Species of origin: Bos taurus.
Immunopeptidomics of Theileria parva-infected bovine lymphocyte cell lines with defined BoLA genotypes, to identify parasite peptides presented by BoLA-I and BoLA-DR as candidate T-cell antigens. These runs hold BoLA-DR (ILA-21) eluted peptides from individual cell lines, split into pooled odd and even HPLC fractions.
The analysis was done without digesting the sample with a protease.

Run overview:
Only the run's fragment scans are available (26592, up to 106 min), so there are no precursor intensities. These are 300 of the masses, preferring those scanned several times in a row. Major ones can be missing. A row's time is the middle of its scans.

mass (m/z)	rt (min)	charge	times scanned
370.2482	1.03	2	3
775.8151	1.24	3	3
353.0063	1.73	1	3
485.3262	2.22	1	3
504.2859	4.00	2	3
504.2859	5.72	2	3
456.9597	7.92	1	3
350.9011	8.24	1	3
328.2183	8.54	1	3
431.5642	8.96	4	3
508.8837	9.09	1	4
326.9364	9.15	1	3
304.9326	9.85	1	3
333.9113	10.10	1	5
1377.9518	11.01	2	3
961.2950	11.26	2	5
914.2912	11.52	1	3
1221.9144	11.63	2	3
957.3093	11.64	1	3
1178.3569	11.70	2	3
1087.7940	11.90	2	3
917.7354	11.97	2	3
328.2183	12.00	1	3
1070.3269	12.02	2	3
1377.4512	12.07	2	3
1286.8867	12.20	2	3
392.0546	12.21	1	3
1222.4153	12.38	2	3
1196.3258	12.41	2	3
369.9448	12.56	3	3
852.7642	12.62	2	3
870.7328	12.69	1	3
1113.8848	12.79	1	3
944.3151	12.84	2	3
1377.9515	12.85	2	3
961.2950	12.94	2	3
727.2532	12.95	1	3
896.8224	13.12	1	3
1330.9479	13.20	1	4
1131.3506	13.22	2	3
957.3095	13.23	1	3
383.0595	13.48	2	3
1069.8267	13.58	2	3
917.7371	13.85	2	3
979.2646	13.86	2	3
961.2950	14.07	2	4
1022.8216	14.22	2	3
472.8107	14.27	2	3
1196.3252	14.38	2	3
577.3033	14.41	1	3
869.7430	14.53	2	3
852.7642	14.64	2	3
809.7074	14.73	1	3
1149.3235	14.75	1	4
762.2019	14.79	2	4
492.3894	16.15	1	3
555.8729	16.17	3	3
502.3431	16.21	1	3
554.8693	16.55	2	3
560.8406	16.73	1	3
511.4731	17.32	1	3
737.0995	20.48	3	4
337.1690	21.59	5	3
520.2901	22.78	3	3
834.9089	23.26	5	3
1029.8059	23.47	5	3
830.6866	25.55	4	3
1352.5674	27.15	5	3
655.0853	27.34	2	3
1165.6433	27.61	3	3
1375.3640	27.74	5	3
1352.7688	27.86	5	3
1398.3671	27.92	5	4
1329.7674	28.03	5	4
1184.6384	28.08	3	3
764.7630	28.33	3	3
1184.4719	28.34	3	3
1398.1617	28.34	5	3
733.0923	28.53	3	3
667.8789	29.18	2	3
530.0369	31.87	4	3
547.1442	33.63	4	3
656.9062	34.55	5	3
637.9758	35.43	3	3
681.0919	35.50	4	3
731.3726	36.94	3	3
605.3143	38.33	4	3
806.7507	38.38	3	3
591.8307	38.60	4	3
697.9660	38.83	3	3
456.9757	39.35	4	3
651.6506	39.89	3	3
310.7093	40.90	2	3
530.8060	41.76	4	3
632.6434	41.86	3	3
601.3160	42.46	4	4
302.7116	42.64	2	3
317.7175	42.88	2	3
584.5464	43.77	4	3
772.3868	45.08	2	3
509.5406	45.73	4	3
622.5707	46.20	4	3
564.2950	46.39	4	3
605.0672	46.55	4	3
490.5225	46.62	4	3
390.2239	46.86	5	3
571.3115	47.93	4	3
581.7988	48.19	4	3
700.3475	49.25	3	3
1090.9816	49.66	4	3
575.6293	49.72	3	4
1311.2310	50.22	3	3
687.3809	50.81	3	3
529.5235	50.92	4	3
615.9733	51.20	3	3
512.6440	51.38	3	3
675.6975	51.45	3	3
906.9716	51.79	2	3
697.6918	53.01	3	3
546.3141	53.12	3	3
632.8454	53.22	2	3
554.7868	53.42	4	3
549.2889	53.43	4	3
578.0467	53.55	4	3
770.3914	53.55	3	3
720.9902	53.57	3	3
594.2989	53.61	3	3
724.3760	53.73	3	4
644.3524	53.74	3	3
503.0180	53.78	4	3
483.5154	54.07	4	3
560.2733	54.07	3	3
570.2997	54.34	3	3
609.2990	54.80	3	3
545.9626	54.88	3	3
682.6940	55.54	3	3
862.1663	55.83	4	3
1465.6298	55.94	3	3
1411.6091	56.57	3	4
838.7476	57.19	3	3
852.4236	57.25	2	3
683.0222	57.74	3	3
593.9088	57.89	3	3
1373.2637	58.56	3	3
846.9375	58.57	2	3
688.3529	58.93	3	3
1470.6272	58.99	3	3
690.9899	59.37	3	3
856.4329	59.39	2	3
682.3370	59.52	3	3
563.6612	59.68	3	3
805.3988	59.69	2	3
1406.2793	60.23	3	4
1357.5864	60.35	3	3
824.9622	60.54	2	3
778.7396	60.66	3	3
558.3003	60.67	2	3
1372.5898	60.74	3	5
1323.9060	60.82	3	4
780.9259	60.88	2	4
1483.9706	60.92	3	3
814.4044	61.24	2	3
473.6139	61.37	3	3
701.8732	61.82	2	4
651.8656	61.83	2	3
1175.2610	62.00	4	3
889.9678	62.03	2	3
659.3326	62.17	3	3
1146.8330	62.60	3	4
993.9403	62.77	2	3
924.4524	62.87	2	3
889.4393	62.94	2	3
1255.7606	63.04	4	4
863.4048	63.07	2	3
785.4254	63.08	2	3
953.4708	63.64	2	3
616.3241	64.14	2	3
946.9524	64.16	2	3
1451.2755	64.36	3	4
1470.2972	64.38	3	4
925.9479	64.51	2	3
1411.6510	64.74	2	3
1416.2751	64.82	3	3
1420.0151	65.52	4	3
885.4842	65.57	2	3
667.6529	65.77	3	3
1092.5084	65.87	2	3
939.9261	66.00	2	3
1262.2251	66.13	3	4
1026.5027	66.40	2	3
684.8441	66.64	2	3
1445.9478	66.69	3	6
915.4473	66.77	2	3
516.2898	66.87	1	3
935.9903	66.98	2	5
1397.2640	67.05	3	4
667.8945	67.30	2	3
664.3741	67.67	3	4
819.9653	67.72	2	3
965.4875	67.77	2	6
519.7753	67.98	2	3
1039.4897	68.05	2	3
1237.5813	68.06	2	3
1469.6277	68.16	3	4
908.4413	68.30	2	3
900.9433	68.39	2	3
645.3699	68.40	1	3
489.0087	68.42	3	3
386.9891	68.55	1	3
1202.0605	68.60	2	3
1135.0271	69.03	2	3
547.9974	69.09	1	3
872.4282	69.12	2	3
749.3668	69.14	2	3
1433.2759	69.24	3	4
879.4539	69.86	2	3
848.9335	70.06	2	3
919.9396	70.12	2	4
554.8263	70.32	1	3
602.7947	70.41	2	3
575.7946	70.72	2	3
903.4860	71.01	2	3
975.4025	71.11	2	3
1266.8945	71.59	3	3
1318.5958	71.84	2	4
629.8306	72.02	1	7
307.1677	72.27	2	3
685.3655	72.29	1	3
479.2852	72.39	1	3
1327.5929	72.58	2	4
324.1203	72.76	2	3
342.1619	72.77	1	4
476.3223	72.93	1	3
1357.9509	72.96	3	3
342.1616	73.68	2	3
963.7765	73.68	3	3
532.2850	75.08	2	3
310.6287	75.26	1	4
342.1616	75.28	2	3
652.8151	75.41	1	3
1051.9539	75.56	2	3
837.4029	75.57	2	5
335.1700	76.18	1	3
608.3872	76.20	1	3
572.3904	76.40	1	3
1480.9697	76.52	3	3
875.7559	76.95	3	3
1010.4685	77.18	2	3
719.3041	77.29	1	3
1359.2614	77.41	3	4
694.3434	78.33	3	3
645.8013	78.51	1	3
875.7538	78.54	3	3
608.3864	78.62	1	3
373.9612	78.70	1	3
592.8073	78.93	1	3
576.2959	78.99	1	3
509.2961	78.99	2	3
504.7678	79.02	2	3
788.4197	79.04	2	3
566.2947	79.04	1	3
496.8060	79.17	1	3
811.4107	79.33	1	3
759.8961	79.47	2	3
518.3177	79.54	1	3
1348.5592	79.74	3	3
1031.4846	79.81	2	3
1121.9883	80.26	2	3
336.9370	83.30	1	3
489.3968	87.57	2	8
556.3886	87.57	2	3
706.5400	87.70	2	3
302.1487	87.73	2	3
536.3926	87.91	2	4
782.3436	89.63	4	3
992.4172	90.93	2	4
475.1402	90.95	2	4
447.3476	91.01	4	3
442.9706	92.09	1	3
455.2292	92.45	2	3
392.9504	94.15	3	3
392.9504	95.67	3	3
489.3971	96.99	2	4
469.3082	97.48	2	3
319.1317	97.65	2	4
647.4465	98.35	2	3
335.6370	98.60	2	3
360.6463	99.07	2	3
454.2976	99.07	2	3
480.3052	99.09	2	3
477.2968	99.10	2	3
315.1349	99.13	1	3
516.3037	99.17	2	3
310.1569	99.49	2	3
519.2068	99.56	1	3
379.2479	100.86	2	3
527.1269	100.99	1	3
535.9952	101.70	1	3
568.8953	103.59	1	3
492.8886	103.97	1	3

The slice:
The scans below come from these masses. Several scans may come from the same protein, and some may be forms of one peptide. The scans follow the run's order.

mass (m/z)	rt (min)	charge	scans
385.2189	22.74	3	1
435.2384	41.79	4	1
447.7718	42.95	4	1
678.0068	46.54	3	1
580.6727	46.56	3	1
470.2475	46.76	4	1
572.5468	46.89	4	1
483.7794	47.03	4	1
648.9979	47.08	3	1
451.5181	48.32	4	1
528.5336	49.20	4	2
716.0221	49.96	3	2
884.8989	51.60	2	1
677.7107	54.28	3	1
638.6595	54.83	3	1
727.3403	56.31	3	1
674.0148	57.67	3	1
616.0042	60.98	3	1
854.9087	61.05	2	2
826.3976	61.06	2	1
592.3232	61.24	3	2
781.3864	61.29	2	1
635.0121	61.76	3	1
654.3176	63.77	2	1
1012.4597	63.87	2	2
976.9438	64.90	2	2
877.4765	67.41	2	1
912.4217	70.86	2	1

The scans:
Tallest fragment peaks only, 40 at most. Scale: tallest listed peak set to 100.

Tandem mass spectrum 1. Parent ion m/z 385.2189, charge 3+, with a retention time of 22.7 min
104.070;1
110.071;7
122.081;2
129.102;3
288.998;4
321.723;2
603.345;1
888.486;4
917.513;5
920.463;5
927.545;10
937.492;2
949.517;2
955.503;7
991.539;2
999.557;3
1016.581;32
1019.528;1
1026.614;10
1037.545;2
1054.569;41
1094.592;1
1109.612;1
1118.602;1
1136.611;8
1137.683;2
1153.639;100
Assigned peaks: 110.07 imm. H, 603.35 y5, 888.49 y7, 920.46 b7-NH3, 937.49 b7, 999.56 y8-NH3, 1016.58 y8, 1019.53 b8-NH3, 1153.64 p
Sequence: HKRETERVV [good, 90%]

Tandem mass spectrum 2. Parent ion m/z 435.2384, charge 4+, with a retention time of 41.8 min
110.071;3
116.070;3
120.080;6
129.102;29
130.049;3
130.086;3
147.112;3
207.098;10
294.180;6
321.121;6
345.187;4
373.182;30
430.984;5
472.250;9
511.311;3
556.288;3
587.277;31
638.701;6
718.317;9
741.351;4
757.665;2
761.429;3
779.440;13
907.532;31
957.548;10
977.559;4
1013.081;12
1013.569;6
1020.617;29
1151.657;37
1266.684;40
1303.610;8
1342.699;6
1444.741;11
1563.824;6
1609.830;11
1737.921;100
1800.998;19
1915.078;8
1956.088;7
Assigned peaks: 120.08 imm. F, 129.10 y1-H2O, 130.09 y1-NH3, 147.11 y1, 294.18 y2, 345.19 a3, 373.18 b3, 430.98 p-NH3++++, 472.25 b4, 587.28 b5, 718.32 b6, 761.43 y6-H2O, 779.44 y6, 907.53 y7, 1020.62 y8, 1151.66 y9, 1266.68 y10, 1444.74 b12, 1563.82 y13-H2O, 1737.92 p
Sequence: RSEVDMLKIRSEFK [firm, 99%]

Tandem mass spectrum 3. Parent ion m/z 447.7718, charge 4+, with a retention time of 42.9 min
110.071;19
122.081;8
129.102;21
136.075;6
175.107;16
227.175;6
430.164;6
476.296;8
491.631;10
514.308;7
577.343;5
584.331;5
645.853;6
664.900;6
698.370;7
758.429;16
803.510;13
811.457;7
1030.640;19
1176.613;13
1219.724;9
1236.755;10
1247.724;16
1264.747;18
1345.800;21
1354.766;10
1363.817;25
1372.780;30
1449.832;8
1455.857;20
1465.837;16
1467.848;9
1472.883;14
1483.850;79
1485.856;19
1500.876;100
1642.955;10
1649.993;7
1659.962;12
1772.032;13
Assigned peaks: 110.07 imm. H, 175.11 y2, 227.18 int II, 476.30 b4, 577.34 b5, 584.33 int PHVHL, 758.43 y7, 803.51 b7, 1030.64 b9, 1236.76 a11, 1247.72 b11-NH3, 1264.75 b11, 1345.80 b12-H2O, 1363.82 b12, 1449.83 y13, 1472.88 a13, 1483.85 b13-NH3, 1500.88 b13, 1642.96 y15-NH3, 1659.96 y15
Sequence: KPIHTIILNPHVHLVG [firm, 99%]

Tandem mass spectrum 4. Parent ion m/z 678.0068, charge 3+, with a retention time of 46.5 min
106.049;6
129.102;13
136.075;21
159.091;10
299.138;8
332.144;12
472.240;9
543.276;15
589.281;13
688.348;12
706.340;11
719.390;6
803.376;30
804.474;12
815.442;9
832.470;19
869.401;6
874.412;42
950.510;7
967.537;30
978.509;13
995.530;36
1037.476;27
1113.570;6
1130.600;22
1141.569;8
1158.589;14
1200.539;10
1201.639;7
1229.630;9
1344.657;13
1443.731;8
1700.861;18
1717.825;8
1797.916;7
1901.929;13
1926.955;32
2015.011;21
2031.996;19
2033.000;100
Assigned peaks: 106.05 y1, 136.08 imm. Y, 159.09 imm. W, 332.14 y3, 472.24 int DVKE, 589.28 y5, 688.35 y6, 719.39 b5, 803.38 y7, 804.47 a6, 815.44 b6-NH3, 832.47 b6, 874.41 y8, 967.54 a7, 978.51 b7-NH3, 995.53 b7, 1037.48 y9, 1130.60 a8, 1141.57 b8-NH3, 1158.59 b8, 1200.54 y10, 1201.64 a9, 1229.63 b9, 1344.66 b10, 1443.73 b11, 1700.86 b13, 1717.83 y14, 1797.92 b14, 1926.96 b15, 2032.00 p
Sequence: WKKEFIYYADVKEPES [firm, 98%]

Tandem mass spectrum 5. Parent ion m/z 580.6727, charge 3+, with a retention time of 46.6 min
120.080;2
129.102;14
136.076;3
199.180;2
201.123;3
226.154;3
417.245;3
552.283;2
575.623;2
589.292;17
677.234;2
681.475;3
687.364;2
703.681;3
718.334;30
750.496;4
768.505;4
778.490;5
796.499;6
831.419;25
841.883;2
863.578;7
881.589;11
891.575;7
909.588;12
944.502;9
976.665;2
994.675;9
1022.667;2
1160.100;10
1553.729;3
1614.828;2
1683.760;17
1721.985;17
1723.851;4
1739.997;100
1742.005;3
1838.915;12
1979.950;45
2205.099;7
Assigned peaks: 201.12 a2, 417.25 y3, 589.29 y5, 718.33 y6, 768.51 a7, 778.49 b7-H2O, 796.50 b7, 831.42 y7, 881.59 a8, 891.58 b8-H2O, 909.59 b8, 944.50 y8, 994.68 a9, 1022.67 b9, 1740.00 p
Sequence: EVARKLVIIEGDLER [good, 90%]

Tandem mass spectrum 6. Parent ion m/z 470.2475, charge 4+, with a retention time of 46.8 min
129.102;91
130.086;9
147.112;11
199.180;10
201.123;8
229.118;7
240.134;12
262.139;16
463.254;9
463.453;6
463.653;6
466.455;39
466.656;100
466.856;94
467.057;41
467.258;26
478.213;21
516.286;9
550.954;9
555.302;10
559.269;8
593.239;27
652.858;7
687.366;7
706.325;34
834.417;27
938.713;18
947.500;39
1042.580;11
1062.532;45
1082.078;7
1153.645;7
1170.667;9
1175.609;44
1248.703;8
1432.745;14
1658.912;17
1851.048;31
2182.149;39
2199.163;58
Assigned peaks: no assignments
Sequence: not identified

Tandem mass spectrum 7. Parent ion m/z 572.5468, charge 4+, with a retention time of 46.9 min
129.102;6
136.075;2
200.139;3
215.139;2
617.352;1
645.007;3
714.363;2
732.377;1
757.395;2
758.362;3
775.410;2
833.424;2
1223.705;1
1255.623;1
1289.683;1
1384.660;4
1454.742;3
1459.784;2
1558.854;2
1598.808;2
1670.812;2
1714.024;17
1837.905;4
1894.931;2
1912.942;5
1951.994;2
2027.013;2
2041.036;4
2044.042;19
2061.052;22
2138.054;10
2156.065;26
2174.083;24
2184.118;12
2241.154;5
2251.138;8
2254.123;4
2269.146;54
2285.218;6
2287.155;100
Assigned peaks: 136.08 imm. Y, 215.14 a2, 617.35 y5, 714.36 y6-H2O, 732.38 y6, 757.40 b6-H2O, 775.41 b6, 833.42 y7, 1255.62 y10, 1384.66 y11, 1454.74 b11, 1670.81 b13, 1894.93 b15-H2O, 1912.94 b15, 2027.01 y16-H2O, 2041.04 b16, 2138.05 b17-H2O, 2156.07 b17, 2287.16 p
Sequence: EINRVYKEMYKTDLEKDI [firm, 99%]

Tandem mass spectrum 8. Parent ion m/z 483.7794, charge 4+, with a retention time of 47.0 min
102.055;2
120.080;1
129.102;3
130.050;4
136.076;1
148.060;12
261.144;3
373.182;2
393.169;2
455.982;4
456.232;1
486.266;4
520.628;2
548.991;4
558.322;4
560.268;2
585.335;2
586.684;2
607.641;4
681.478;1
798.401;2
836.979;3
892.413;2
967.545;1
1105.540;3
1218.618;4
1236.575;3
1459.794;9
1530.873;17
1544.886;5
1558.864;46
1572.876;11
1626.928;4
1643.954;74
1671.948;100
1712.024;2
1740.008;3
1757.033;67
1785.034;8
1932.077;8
Assigned peaks: 102.06 imm. E, 130.05 y1-H2O, 136.08 imm. Y, 148.06 y1, 261.14 y2, 373.18 b6-H2O++, 892.41 b7, 1218.62 b10, 1459.79 b12, 1530.87 a13, 1558.86 b13, 1643.95 a14, 1671.95 b14, 1757.03 a15, 1785.03 b15, 1932.08 p
Sequence: ADRKYEEVARKLVIIE [tentative, 60%]; else ADRKYEEVARKLVILE [speculative, 30%]

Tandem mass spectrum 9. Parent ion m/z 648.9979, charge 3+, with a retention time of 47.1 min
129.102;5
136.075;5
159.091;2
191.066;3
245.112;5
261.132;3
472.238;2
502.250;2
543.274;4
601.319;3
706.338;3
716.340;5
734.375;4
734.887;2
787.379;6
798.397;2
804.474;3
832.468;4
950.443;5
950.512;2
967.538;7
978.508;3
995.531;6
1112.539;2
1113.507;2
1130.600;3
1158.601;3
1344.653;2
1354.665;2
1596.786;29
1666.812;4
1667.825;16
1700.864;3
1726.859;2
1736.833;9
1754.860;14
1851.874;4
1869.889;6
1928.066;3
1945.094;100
Compared with scan 4, the neutral mass is about 87.03 Da lighter. The peaks in common include that scan's b6, b7, b8, b10 and b13. Moved by the same mass: that scan's y3 to 245.11 (y2 here), y5 to 502.25 (y4 here), y6 to 601.32 (y5 here), y7 to 716.34 (y6 here), y8 to 787.38 (y7 here).
Assigned peaks: 136.08 imm. Y, 159.09 imm. W, 245.11 y2, 502.25 y4, 601.32 y5, 716.34 y6, 787.38 y7, 804.47 a6, 832.47 b6, 950.44 y8, 967.54 a7, 978.51 b7-NH3, 995.53 b7, 1113.51 y9, 1130.60 a8, 1158.60 b8, 1344.65 b10, 1700.86 b13
Sequence: WKKEFIYYADVKEPE [firm, 99%]

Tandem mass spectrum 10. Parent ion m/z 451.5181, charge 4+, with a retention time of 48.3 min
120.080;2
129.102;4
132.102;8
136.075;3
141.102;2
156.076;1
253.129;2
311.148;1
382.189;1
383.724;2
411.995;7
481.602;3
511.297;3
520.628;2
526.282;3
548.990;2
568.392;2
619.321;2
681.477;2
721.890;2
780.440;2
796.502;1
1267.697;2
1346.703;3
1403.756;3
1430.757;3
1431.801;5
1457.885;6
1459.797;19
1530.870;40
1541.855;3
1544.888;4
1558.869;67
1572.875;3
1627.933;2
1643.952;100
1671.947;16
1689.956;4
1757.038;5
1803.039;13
Assigned peaks: 132.10 y1, 136.08 imm. Y, 382.19 b6++, 721.89 b12-NH3++, 1346.70 b11, 1431.80 a12, 1459.80 b12, 1530.87 a13, 1558.87 b13, 1643.95 a14, 1671.95 b14, 1803.04 p
Sequence: ADRKYEEVARKLVII [tentative, 60%]; else ADRKYEEVARKLVIL [speculative, 30%]

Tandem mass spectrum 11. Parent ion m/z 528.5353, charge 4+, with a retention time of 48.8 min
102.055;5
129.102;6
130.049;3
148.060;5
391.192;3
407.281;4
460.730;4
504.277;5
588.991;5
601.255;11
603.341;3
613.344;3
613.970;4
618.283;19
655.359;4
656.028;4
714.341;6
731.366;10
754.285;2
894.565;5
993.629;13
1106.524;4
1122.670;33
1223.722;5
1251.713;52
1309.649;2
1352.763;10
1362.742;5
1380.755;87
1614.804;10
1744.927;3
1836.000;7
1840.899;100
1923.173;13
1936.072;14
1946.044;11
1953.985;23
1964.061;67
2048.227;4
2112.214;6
Assigned peaks: 102.06 imm. E, 130.05 y1-H2O, 148.06 y1, 588.99 b14+++, 601.26 y5-NH3, 618.28 y5, 655.36 b16+++, 714.34 y6-NH3, 731.37 y6, 894.57 b7, 993.63 b8, 1122.67 b9, 1223.72 a10, 1251.71 b10, 1352.76 a11, 1362.74 b11-H2O, 1380.76 b11, 1836.00 b15, 1936.07 a16, 1946.04 b16-H2O, 1964.06 b16
Sequence: LNRRIQLVEEELDRAQE [firm, 99%]

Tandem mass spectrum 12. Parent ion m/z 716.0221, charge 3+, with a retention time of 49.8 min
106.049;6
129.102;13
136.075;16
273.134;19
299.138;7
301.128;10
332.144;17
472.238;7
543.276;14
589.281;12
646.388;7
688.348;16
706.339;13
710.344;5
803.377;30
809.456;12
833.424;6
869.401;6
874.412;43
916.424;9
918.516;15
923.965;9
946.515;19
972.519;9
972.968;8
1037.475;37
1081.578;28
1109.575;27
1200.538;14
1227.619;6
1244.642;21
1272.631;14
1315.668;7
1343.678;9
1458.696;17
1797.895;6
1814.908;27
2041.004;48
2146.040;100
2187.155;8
Compared with scan 4, this peptide measures about 114.05 Da heavier. Recurring here: scan 4's y1, y3, y5, y6, y7, y8, y9 and y10. Shifted by that mass: scan 4's b5 to 833.42 (b6 here), b6 to 946.52 (b7 here), b7 to 1109.58 (b8 here), b8 to 1272.63 (b9 here), b9 to 1343.68 (b10 here).
Assigned peaks: 106.05 y1, 136.08 imm. Y, 273.13 a2, 301.13 b2, 332.14 y3, 472.24 int DVKE, 589.28 y5, 688.35 y6, 710.34 p-NH3+++, 803.38 y7, 833.42 b6, 874.41 y8, 918.52 a7, 946.52 b7, 1037.48 y9, 1081.58 a8, 1109.58 b8, 1200.54 y10, 1244.64 a9, 1272.63 b9, 1343.68 b10, 1458.70 b11, 1797.90 b14-NH3, 1814.91 b14, 2041.00 b16, 2146.04 p
Sequence: NWKKEFIYYADVKEPES [firm, 99%]

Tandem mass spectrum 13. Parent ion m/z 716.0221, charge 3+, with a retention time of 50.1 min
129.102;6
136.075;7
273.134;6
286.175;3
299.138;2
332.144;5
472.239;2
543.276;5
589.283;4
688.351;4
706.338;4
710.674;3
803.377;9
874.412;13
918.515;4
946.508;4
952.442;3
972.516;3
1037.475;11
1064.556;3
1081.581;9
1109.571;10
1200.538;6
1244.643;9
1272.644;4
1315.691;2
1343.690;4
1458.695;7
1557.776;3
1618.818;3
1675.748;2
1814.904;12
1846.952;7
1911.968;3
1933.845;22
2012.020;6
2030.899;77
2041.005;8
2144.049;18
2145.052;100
The same precursor as scan 12 and at about the same time. Shared peaks include that scan's b16, y3, y5, y6, y7, y8, y9 and y10.
Assigned peaks: 136.08 imm. Y, 273.13 a2, 332.14 y3, 472.24 int DVKE, 589.28 y5, 688.35 y6, 803.38 y7, 874.41 y8, 918.52 a7, 946.51 b7, 1037.48 y9, 1081.58 a8, 1109.57 b8, 1200.54 y10, 1244.64 a9, 1272.64 b9, 1343.69 b10, 1458.70 b11, 1557.78 b12, 1814.90 b14, 1911.97 b15, 2041.01 b16
Sequence: NWKKEFIYYADVKEPES [firm, 99%]

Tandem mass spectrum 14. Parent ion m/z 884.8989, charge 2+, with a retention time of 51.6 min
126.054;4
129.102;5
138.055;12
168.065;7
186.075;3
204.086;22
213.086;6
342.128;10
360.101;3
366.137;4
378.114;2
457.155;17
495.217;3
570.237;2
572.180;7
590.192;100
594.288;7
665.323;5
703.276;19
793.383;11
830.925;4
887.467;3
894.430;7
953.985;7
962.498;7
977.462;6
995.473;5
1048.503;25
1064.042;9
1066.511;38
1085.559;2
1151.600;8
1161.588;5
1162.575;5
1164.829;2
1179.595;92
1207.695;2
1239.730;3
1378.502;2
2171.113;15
Assigned peaks: 213.09 int PD, 342.13 int PDE, 360.10 y3-H2O, 378.11 y3, 457.16 int PDED, 495.22 b4, 572.18 y5-H2O, 590.19 y5, 594.29 b5, 665.32 b6, 703.28 y6, 793.38 b7, 894.43 b8, 977.46 b9-H2O, 995.47 b9, 1048.50 b10-H2O, 1066.51 b10, 1151.60 a11, 1161.59 b11-H2O, 1162.58 b11-NH3, 1179.60 b11
Sequence: HDLEVAQTTALPDEDD [firm, 99%]

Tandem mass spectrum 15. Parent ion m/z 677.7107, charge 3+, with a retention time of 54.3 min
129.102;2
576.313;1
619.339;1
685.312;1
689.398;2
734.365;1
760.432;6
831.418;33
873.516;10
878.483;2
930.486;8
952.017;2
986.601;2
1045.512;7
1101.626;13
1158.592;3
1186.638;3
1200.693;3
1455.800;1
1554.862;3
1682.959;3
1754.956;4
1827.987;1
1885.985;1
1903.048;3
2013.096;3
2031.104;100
Assigned peaks: 129.10 y1-H2O, 576.31 b6, 619.34 y5, 685.31 int PDKSQE, 689.40 b7, 734.37 y6, 760.43 b8, 831.42 y7, 873.52 b9, 878.48 b17++, 930.49 y8, 986.60 b10, 1045.51 y9, 1101.63 b11, 1158.59 y10, 1200.69 b12, 1455.80 y13, 1554.86 y14, 1682.96 y15, 1903.05 y17, 2031.10 p
Sequence: GAGYKVLALLDVPDKSQEK [firm, 99%]

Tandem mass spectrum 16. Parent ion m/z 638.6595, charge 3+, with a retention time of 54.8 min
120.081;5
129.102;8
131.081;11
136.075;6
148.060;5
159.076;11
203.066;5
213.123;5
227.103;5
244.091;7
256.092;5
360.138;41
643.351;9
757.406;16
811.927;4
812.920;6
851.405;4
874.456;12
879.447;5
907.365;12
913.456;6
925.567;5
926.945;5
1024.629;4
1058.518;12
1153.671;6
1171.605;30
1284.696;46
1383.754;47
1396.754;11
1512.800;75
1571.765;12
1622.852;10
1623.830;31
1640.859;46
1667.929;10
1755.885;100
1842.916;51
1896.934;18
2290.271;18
Assigned peaks: 131.08 a2, 159.08 b2, 203.07 int SD, 227.10 int PE, 244.09 int DQ, 256.09 b3-H2O, 360.14 y3, 811.93 y13-H2O++, 913.46 y15-NH3++, 1058.52 y8, 1171.61 y9, 1284.70 y10, 1383.75 y11, 1512.80 y12, 1622.85 y13-H2O, 1623.83 y13-NH3, 1640.86 y13, 1755.89 y14, 1842.92 y15
Sequence: ASDQEVILWDRKIPED [firm, 99%]

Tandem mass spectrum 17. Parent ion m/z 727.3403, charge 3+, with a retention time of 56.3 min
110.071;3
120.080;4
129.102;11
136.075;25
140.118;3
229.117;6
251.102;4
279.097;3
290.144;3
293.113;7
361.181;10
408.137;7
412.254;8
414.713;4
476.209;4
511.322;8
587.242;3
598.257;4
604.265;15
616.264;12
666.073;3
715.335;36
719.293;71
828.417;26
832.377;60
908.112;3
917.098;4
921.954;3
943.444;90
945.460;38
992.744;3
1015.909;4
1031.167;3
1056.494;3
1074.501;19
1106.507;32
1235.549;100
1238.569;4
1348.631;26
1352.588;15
Assigned peaks: 136.08 imm. Y, 229.12 int ID, 251.10 int DY-CO, 279.10 int DY, 290.14 y2, 293.11 int YE, 361.18 y3, 408.14 int DYE, 414.71 b8++, 476.21 y4, 587.24 y5-NH3, 598.26 b6-H2O, 604.27 y5, 616.26 b6, 715.34 b7, 719.29 y6, 828.42 b8, 832.38 y7, 943.44 b9, 945.46 y8, 1056.49 y9-H2O, 1074.50 y9, 1106.51 b10, 1235.55 b11, 1348.63 b12, 1352.59 y11
Sequence: RAEDGSVIDYELIDQDARD [firm, 99%]

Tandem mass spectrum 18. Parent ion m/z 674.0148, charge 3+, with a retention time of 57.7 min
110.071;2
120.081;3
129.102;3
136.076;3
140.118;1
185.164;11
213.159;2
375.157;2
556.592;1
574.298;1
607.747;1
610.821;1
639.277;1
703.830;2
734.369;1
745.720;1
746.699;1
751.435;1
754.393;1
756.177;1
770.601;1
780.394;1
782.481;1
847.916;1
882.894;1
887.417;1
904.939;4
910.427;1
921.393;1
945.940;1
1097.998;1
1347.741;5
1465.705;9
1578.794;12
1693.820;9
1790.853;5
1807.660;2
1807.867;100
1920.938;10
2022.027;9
Assigned peaks: 136.08 imm. Y, 185.16 a2, 213.16 b2, 610.82 y9++, 910.43 b8-H2O, 1465.71 y11, 1578.79 y12, 1693.82 y13, 1790.85 y14-NH3, 1807.87 y14, 1920.94 y15
Sequence: VINDLNMQYLIQDRRE [good, 90%]

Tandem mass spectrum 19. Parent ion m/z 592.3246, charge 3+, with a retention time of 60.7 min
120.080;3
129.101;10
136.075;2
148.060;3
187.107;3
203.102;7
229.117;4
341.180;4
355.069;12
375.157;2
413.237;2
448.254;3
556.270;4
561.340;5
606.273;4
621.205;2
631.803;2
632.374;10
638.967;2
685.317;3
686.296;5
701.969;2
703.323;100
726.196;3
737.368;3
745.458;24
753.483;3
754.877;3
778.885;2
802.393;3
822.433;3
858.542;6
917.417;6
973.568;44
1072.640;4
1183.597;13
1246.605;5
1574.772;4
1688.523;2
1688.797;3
Assigned peaks: 136.08 imm. Y, 148.06 y1, 229.12 int LD, 341.18 int PDK, 413.24 int ALLD, 448.25 b4, 556.27 int PDKSQ, 561.34 b5, 606.27 y5, 632.37 b6, 685.32 y6-H2O, 686.30 y6-NH3, 703.32 y6, 745.46 b7, 802.39 y7, 858.54 b8, 917.42 y8, 973.57 b9, 1072.64 b10
Sequence: GYKVLALLDVPDKSQE [firm, 99%]

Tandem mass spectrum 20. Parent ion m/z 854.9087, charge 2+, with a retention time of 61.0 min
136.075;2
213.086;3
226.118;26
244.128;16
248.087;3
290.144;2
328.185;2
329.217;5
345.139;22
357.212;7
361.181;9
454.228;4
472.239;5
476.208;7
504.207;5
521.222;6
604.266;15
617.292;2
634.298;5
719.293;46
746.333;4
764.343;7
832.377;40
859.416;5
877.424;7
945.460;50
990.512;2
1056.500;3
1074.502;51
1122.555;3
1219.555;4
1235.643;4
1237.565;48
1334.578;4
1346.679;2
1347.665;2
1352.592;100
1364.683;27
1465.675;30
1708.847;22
Compared with scan 17, the neutral mass is about 471.20 Da lighter. Recurring here: that scan's y3, y4, y5, y6, y7, y8, y9 and y11. Moved by the same mass: that scan's b8 to 357.21 (b4 here), b9 to 472.24 (b5 here), b11 to 764.34 (b7 here), b12 to 877.42 (b8 here).
Assigned peaks: 136.08 imm. Y, 226.12 b3-H2O, 244.13 b3, 290.14 y2, 328.19 int VID, 329.22 a4, 357.21 b4, 361.18 y3, 454.23 b5-H2O, 472.24 b5, 476.21 y4, 521.22 int IDYE, 604.27 y5, 617.29 b6-H2O, 719.29 y6, 746.33 b7-H2O, 764.34 b7, 832.38 y7, 859.42 b8-H2O, 877.42 b8, 945.46 y8, 990.51 b9, 1056.50 y9-H2O, 1074.50 y9, 1219.56 y10-H2O, 1237.57 y10, 1334.58 y11-H2O, 1352.59 y11, 1465.68 y12
Sequence: GSVIDYELIDQDARD [firm, 99%]
Probably co-isolated: FSSGLKGMSLNLEPDN [z=2] - 248.09 y2, 345.14 y3, 1122.56 b11, 1235.64 b12, 1364.68 b13

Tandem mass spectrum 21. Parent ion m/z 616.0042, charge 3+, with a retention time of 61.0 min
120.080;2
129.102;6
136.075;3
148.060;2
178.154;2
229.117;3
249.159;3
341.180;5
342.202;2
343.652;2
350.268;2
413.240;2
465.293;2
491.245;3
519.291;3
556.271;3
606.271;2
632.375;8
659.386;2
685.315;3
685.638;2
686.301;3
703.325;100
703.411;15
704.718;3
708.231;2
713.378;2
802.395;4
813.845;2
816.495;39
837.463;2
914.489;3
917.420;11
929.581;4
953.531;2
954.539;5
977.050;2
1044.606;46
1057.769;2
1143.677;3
Compared with scan 19, the neutral mass is about 71.04 Da heavier. Recurring here: scan 19's y1, y5, y6, y7 and y8. Moved by the same mass: that scan's b4 to 519.29 (b5 here), b5 to 632.38 (b6 here), b6 to 703.41 (b7 here), b7 to 816.50 (b8 here), b8 to 929.58 (b9 here).
Assigned peaks: 136.08 imm. Y, 148.06 y1, 229.12 int LD, 341.18 int PDK, 342.20 int LLD, 343.65 y6-NH3++, 413.24 int ALLD, 465.29 b9++, 491.25 y4, 519.29 b5, 556.27 int PDKSQ, 606.27 y5, 632.38 b6, 685.32 y6-H2O, 686.30 y6-NH3, 703.33 y6, 703.41 b7, 802.40 y7, 816.50 b8, 917.42 y8, 929.58 b9, 1044.61 b10, 1143.68 b11
Sequence: AGYKVLALLDVPDKSQE [firm, 99%]

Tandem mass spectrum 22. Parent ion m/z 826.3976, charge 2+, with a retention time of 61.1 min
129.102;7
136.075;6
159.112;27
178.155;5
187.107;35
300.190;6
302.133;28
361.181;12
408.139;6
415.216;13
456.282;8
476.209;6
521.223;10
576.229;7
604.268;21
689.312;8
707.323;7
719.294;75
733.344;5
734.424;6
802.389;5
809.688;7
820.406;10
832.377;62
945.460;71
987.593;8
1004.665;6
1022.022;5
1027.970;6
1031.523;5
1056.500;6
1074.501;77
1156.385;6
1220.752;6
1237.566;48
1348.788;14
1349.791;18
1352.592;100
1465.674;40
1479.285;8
Compared with scan 20, the neutral mass is about 57.02 Da lighter. The peaks in common include that scan's y5, y6, y7, y8, y9, y10, y11 and y12. Shifted by that mass: that scan's b3 to 187.11 (b2 here), b4 to 300.19 (b3 here), b5 to 415.22 (b4 here), b7 to 707.32 (b6 here), b8 to 820.41 (b7 here).
Assigned peaks: 136.08 imm. Y, 159.11 a2, 187.11 b2, 300.19 b3, 361.18 y3, 408.14 int DYE, 415.22 b4, 476.21 y4, 521.22 int IDYE, 604.27 y5, 689.31 b6-H2O, 707.32 b6, 719.29 y6, 733.34 y12++, 802.39 b7-H2O, 820.41 b7, 832.38 y7, 945.46 y8, 1056.50 y9-H2O, 1074.50 y9, 1237.57 y10, 1352.59 y11, 1465.67 y12
Sequence: SVIDYELIDQDARD [firm, 99%]

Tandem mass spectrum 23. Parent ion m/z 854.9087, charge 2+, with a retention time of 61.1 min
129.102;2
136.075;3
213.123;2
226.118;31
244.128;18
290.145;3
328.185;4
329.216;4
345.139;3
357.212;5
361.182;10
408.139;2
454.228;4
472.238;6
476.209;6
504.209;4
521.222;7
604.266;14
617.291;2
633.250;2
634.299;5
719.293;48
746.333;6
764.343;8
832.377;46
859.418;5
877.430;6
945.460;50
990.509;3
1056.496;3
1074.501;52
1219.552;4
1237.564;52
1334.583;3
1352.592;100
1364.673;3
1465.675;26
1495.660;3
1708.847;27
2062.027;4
The same precursor as scan 20 and at about the same time. The peaks in common include scan 20's y5, y6, y7, y8, y9, y10, y11 and y12.
Assigned peaks: 136.08 imm. Y, 226.12 b3-H2O, 244.13 b3, 290.15 y2, 328.19 int VID, 329.22 a4, 357.21 b4, 361.18 y3, 408.14 int DYE, 454.23 b5-H2O, 472.24 b5, 476.21 y4, 521.22 int IDYE, 604.27 y5, 617.29 b6-H2O, 719.29 y6, 746.33 b7-H2O, 764.34 b7, 832.38 y7, 859.42 b8-H2O, 877.43 b8, 945.46 y8, 990.51 b9, 1056.50 y9-H2O, 1074.50 y9, 1219.55 y10-H2O, 1237.56 y10, 1334.58 y11-H2O, 1352.59 y11, 1465.68 y12
Sequence: GSVIDYELIDQDARD [firm, 99%]

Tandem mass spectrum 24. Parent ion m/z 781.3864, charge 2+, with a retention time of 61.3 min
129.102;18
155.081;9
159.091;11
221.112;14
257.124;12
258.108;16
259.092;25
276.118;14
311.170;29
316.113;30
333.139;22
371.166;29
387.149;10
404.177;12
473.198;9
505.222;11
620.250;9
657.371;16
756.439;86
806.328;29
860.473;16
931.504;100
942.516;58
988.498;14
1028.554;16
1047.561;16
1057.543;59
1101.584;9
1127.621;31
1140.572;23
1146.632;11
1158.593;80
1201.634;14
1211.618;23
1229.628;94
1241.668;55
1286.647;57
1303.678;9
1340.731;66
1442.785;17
Assigned peaks: 155.08 b2, 159.09 imm. W, 257.12 int AGQ, 258.11 y2-H2O, 259.09 y2-NH3, 276.12 y2, 316.11 y3-NH3, 333.14 y3, 387.15 y4-NH3, 404.18 y4, 505.22 y5, 620.25 y6, 657.37 b6, 756.44 b7, 806.33 y7, 942.52 b8, 1057.54 b9, 1140.57 b10-H2O, 1158.59 b10, 1201.63 a11, 1211.62 b11-H2O, 1229.63 b11, 1286.65 b12
Sequence: GPIKFNVWDTAGQE [firm, 99%]
Probably co-isolated: KPGMVVTFAPVNVTT [z=2] - 221.11 y2, 860.47 b8, 931.50 b9, 1028.55 b10, 1127.62 b11, 1241.67 b12, 1340.73 b13

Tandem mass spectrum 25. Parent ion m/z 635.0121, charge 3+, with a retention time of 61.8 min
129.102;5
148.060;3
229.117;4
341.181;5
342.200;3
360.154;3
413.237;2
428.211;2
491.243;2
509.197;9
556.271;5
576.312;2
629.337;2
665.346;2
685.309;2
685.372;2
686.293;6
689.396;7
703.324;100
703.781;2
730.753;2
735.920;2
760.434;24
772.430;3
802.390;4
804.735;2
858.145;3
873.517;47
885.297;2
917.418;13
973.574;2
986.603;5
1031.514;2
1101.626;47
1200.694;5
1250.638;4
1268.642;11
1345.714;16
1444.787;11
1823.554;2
Relative to scan 21, the neutral mass is about 57.02 Da heavier. Shared peaks include that scan's y1, y4, y6, y7 and y8. Moved by the same mass: scan 21's b5 to 576.31 (b6 here), b6 to 689.40 (b7 here), b7 to 760.43 (b8 here), b8 to 873.52 (b9 here), b9 to 986.60 (b10 here).
Assigned peaks: 148.06 y1, 229.12 int LD, 341.18 int PDK, 342.20 int LLD, 413.24 int ALLD, 428.21 int PDKS, 491.24 y4, 556.27 int PDKSQ, 576.31 b6, 629.34 p-NH3+++, 685.31 y6-H2O, 686.29 y6-NH3, 689.40 b7, 703.32 y6, 760.43 b8, 802.39 y7, 873.52 b9, 917.42 y8, 986.60 b10, 1101.63 b11, 1200.69 b12
Sequence: GAGYKVLALLDVPDKSQE [firm, 99%]

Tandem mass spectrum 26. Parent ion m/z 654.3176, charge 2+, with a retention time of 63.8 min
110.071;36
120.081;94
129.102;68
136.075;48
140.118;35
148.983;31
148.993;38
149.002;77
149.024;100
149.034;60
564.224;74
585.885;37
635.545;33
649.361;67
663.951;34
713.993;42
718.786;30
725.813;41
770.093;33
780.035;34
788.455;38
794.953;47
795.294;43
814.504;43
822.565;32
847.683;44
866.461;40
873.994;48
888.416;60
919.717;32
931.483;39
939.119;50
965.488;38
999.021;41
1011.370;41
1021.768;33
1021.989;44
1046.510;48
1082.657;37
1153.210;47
Assigned peaks: no assignments
Sequence: none found

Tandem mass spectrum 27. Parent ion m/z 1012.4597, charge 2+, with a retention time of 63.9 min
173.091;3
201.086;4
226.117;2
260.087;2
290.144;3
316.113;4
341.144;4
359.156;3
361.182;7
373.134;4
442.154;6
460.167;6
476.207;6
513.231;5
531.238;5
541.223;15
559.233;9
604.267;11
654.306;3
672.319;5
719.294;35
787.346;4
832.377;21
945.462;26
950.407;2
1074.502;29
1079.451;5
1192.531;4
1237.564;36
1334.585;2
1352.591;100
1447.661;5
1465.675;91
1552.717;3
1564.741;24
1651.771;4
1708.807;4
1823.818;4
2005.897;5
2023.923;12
Relative to scan 17, the neutral mass is about 156.09 Da lighter. The peaks in common include scan 17's y3, y4, y5, y6, y7, y8, y9 and y11. Shifted by that mass: that scan's b6 to 460.17 (b5 here), b7 to 559.23 (b6 here), b8 to 672.32 (b7 here), b9 to 787.35 (b8 here), b10 to 950.41 (b9 here).
Assigned peaks: 173.09 a2, 201.09 b2, 260.09 int DGS, 290.14 y2, 316.11 b3, 359.16 int DGSV, 361.18 y3, 373.13 b4, 442.15 b5-H2O, 460.17 b5, 476.21 y4, 531.24 a6, 541.22 b6-H2O, 559.23 b6, 604.27 y5, 654.31 b7-H2O, 672.32 b7, 719.29 y6, 787.35 b8, 832.38 y7, 945.46 y8, 950.41 b9, 1074.50 y9, 1079.45 b10, 1192.53 b11, 1237.56 y10, 1334.59 y11-H2O, 1352.59 y11, 1447.66 y12-H2O, 1465.68 y12, 1564.74 y13, 1651.77 y14, 1708.81 y15, 1823.82 y16
Sequence: AEDGSVIDYELIDQDARD [firm, 99%]

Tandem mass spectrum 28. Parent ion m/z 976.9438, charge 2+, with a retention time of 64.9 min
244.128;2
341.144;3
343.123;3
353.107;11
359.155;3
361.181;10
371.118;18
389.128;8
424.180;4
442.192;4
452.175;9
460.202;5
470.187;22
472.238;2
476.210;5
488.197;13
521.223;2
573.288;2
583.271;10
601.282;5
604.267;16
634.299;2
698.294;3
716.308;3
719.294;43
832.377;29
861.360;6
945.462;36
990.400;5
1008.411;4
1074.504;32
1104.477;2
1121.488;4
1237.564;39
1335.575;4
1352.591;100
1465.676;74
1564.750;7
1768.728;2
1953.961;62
Compared with scan 27, this peptide measures about 71.03 Da lighter. Recurring here: that scan's y6, y7, y8, y9, y10, y11, y12 and y13. Shifted by that mass: that scan's b5 to 389.13 (b4 here), b6 to 488.20 (b5 here), b7 to 601.28 (b6 here), b8 to 716.31 (b7 here), b10 to 1008.41 (b9 here).
Assigned peaks: 244.13 int GSV, 359.16 int DGSV, 361.18 y3, 371.12 b4-H2O, 389.13 b4, 460.20 a5, 470.19 b5-H2O, 476.21 y4, 488.20 b5, 521.22 int IDYE, 573.29 a6, 583.27 b6-H2O, 601.28 b6, 604.27 y5, 698.29 b7-H2O, 716.31 b7, 719.29 y6, 832.38 y7, 861.36 b8-H2O, 945.46 y8, 990.40 b9-H2O, 1008.41 b9, 1074.50 y9, 1121.49 b10, 1237.56 y10, 1335.58 y11-NH3, 1352.59 y11, 1465.68 y12, 1564.75 y13
Sequence: EDGSVIDYELIDQDARD [firm, 99%]

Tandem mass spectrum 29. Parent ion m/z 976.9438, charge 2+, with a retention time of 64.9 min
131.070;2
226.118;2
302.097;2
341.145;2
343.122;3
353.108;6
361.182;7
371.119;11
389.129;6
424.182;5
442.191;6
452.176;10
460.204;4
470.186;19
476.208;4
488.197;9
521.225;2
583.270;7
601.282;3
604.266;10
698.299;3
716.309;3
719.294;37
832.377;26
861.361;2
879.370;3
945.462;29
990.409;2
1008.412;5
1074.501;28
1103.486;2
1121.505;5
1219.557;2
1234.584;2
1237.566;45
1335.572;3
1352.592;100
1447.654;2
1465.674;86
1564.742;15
The same precursor as scan 28 and at about the same time. The peaks in common include scan 28's y6, y7, y8, y9, y10, y11, y12 and y13.
Assigned peaks: 302.10 b3, 361.18 y3, 371.12 b4-H2O, 389.13 b4, 460.20 a5, 470.19 b5-H2O, 476.21 y4, 488.20 b5, 521.23 int IDYE, 583.27 b6-H2O, 601.28 b6, 604.27 y5, 698.30 b7-H2O, 716.31 b7, 719.29 y6, 832.38 y7, 861.36 b8-H2O, 879.37 b8, 945.46 y8, 990.41 b9-H2O, 1008.41 b9, 1074.50 y9, 1103.49 b10-H2O, 1121.51 b10, 1219.56 y10-H2O, 1234.58 b11, 1237.57 y10, 1335.57 y11-NH3, 1352.59 y11, 1447.65 y12-H2O, 1465.67 y12, 1564.74 y13
Sequence: EDGSVIDYELIDQDARD [firm, 99%]

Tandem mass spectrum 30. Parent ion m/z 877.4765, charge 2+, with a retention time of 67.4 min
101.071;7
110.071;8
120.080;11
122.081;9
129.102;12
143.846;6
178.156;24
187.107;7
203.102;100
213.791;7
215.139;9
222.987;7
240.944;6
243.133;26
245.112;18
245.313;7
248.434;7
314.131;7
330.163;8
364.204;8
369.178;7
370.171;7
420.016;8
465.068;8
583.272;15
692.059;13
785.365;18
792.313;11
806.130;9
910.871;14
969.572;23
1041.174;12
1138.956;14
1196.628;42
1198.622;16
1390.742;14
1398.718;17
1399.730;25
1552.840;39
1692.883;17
Assigned peaks: 101.07 imm. Q, 120.08 imm. F, 203.10 y2, 215.14 a2, 243.13 b2, 314.13 y3-H2O, 583.27 int PIDQE, 785.37 y7, 969.57 b9, 1398.72 y13, 1399.73 y13 isotope
Sequence: ELIPFVKAAPIDQEPS [fair, 70%]

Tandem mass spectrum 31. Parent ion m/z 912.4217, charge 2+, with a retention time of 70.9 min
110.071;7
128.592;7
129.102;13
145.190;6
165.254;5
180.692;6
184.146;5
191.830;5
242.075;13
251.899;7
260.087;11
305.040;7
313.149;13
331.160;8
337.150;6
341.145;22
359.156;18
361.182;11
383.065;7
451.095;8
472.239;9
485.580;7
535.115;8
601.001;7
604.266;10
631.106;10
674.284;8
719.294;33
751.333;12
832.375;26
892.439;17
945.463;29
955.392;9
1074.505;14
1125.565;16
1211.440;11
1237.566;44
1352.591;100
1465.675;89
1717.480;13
Against scan 20, the neutral mass is about 115.03 Da heavier. Shared peaks include scan 20's y5, y6, y7, y8, y9, y10, y11 and y12. Shifted by that mass: scan 20's b3 to 359.16 (b4 here), b4 to 472.24 (b5 here).
Assigned peaks: 242.08 b3-H2O, 260.09 b3, 331.16 a4, 341.15 b4-H2O, 359.16 b4, 361.18 y3, 472.24 b5, 604.27 y5, 719.29 y6, 832.38 y7, 945.46 y8, 1074.51 y9, 1237.57 y10, 1352.59 y11, 1465.68 y12
Sequence: DGSVIDYELIDQDARD [firm, 99%]

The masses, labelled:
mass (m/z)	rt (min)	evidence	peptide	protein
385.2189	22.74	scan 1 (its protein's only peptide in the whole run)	HKRETERVV	ZMYND11 (rests on one peptide)
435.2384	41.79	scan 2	RSEVDMLKIRSEFK	ANXA2
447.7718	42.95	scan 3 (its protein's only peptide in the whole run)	KPIHTIILNPHVHLVG	CAMK2D (rests on one peptide)
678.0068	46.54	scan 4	WKKEFIYYADVKEPES	RAB9A
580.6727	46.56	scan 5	EVARKLVIIEGDLER	TPM3
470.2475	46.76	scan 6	unknown	-
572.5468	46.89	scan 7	EINRVYKEMYKTDLEKDI	ANXA2
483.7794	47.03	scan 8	ADRKYEEVARKLVIIE (I or L uncertain)	TPM3 (or a close relative)
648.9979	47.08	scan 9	WKKEFIYYADVKEPE	RAB9A
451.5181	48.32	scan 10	ADRKYEEVARKLVII (I or L uncertain)	TPM3 (or a close relative)
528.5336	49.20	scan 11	LNRRIQLVEEELDRAQE	TPM3 (or a close relative)
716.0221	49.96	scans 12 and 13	NWKKEFIYYADVKEPES	RAB9A
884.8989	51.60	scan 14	HDLEVAQTTALPDEDD	RAN
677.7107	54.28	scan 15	GAGYKVLALLDVPDKSQEK	BPNT2
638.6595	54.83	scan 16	ASDQEVILWDRKIPED	BPNT2
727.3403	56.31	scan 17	RAEDGSVIDYELIDQDARD	ANXA2
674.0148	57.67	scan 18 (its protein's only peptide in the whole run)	VINDLNMQYLIQDRRE	PPIP5K2 (rests on one peptide)
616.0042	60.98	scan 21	AGYKVLALLDVPDKSQE	BPNT2
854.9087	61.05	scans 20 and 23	GSVIDYELIDQDARD	ANXA2
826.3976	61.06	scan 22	SVIDYELIDQDARD	ANXA2
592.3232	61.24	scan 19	GYKVLALLDVPDKSQE	BPNT2
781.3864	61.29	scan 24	GPIKFNVWDTAGQE	RAN
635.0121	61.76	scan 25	GAGYKVLALLDVPDKSQE	BPNT2
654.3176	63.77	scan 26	unknown	-
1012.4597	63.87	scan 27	AEDGSVIDYELIDQDARD	ANXA2
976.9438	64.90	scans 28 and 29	EDGSVIDYELIDQDARD	ANXA2
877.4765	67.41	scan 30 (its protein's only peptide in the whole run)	ELIPFVKAAPIDQEPS (uncertain)	SARS1, if the peptide is right (rests on one peptide)
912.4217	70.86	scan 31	DGSVIDYELIDQDARD	ANXA2

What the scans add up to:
- Scans 2, 7, 17, 20, 22, 23, 27, 28, 29 and 31: 8 peptides of Annexin A2 (ANXA2, P04272). These scans cover residues 142-159, 179-197 and 295-308 of its 339 residues.
- Scans 4, 9, 12 and 13: 3 peptides of small monomeric GTPase (RAB9A, Q08DW1). These scans cover residues 100-116 of its 203 residues.
- Scans 5, 8, 10 and 11: 4 peptides of Tropomyosin alpha-3 chain (TPM3, Q5KR47). These scans cover residues 88-104 and 158-178 of its 284 residues. 3 of the peptides could also come from a close relative.
- Scans 14 and 24: 2 peptides of GTP-binding nuclear protein Ran (RAN, Q3T054). These scans cover residues 57-70 and 199-214 of its 216 residues.
- Scans 15, 16, 19, 21 and 25: 5 peptides of Golgi-resident adenosine 3',5'-bisphosphate 3'-phosphatase (BPNT2, Q2KJ53). These scans cover residues 141-156 and 271-289 of its 362 residues.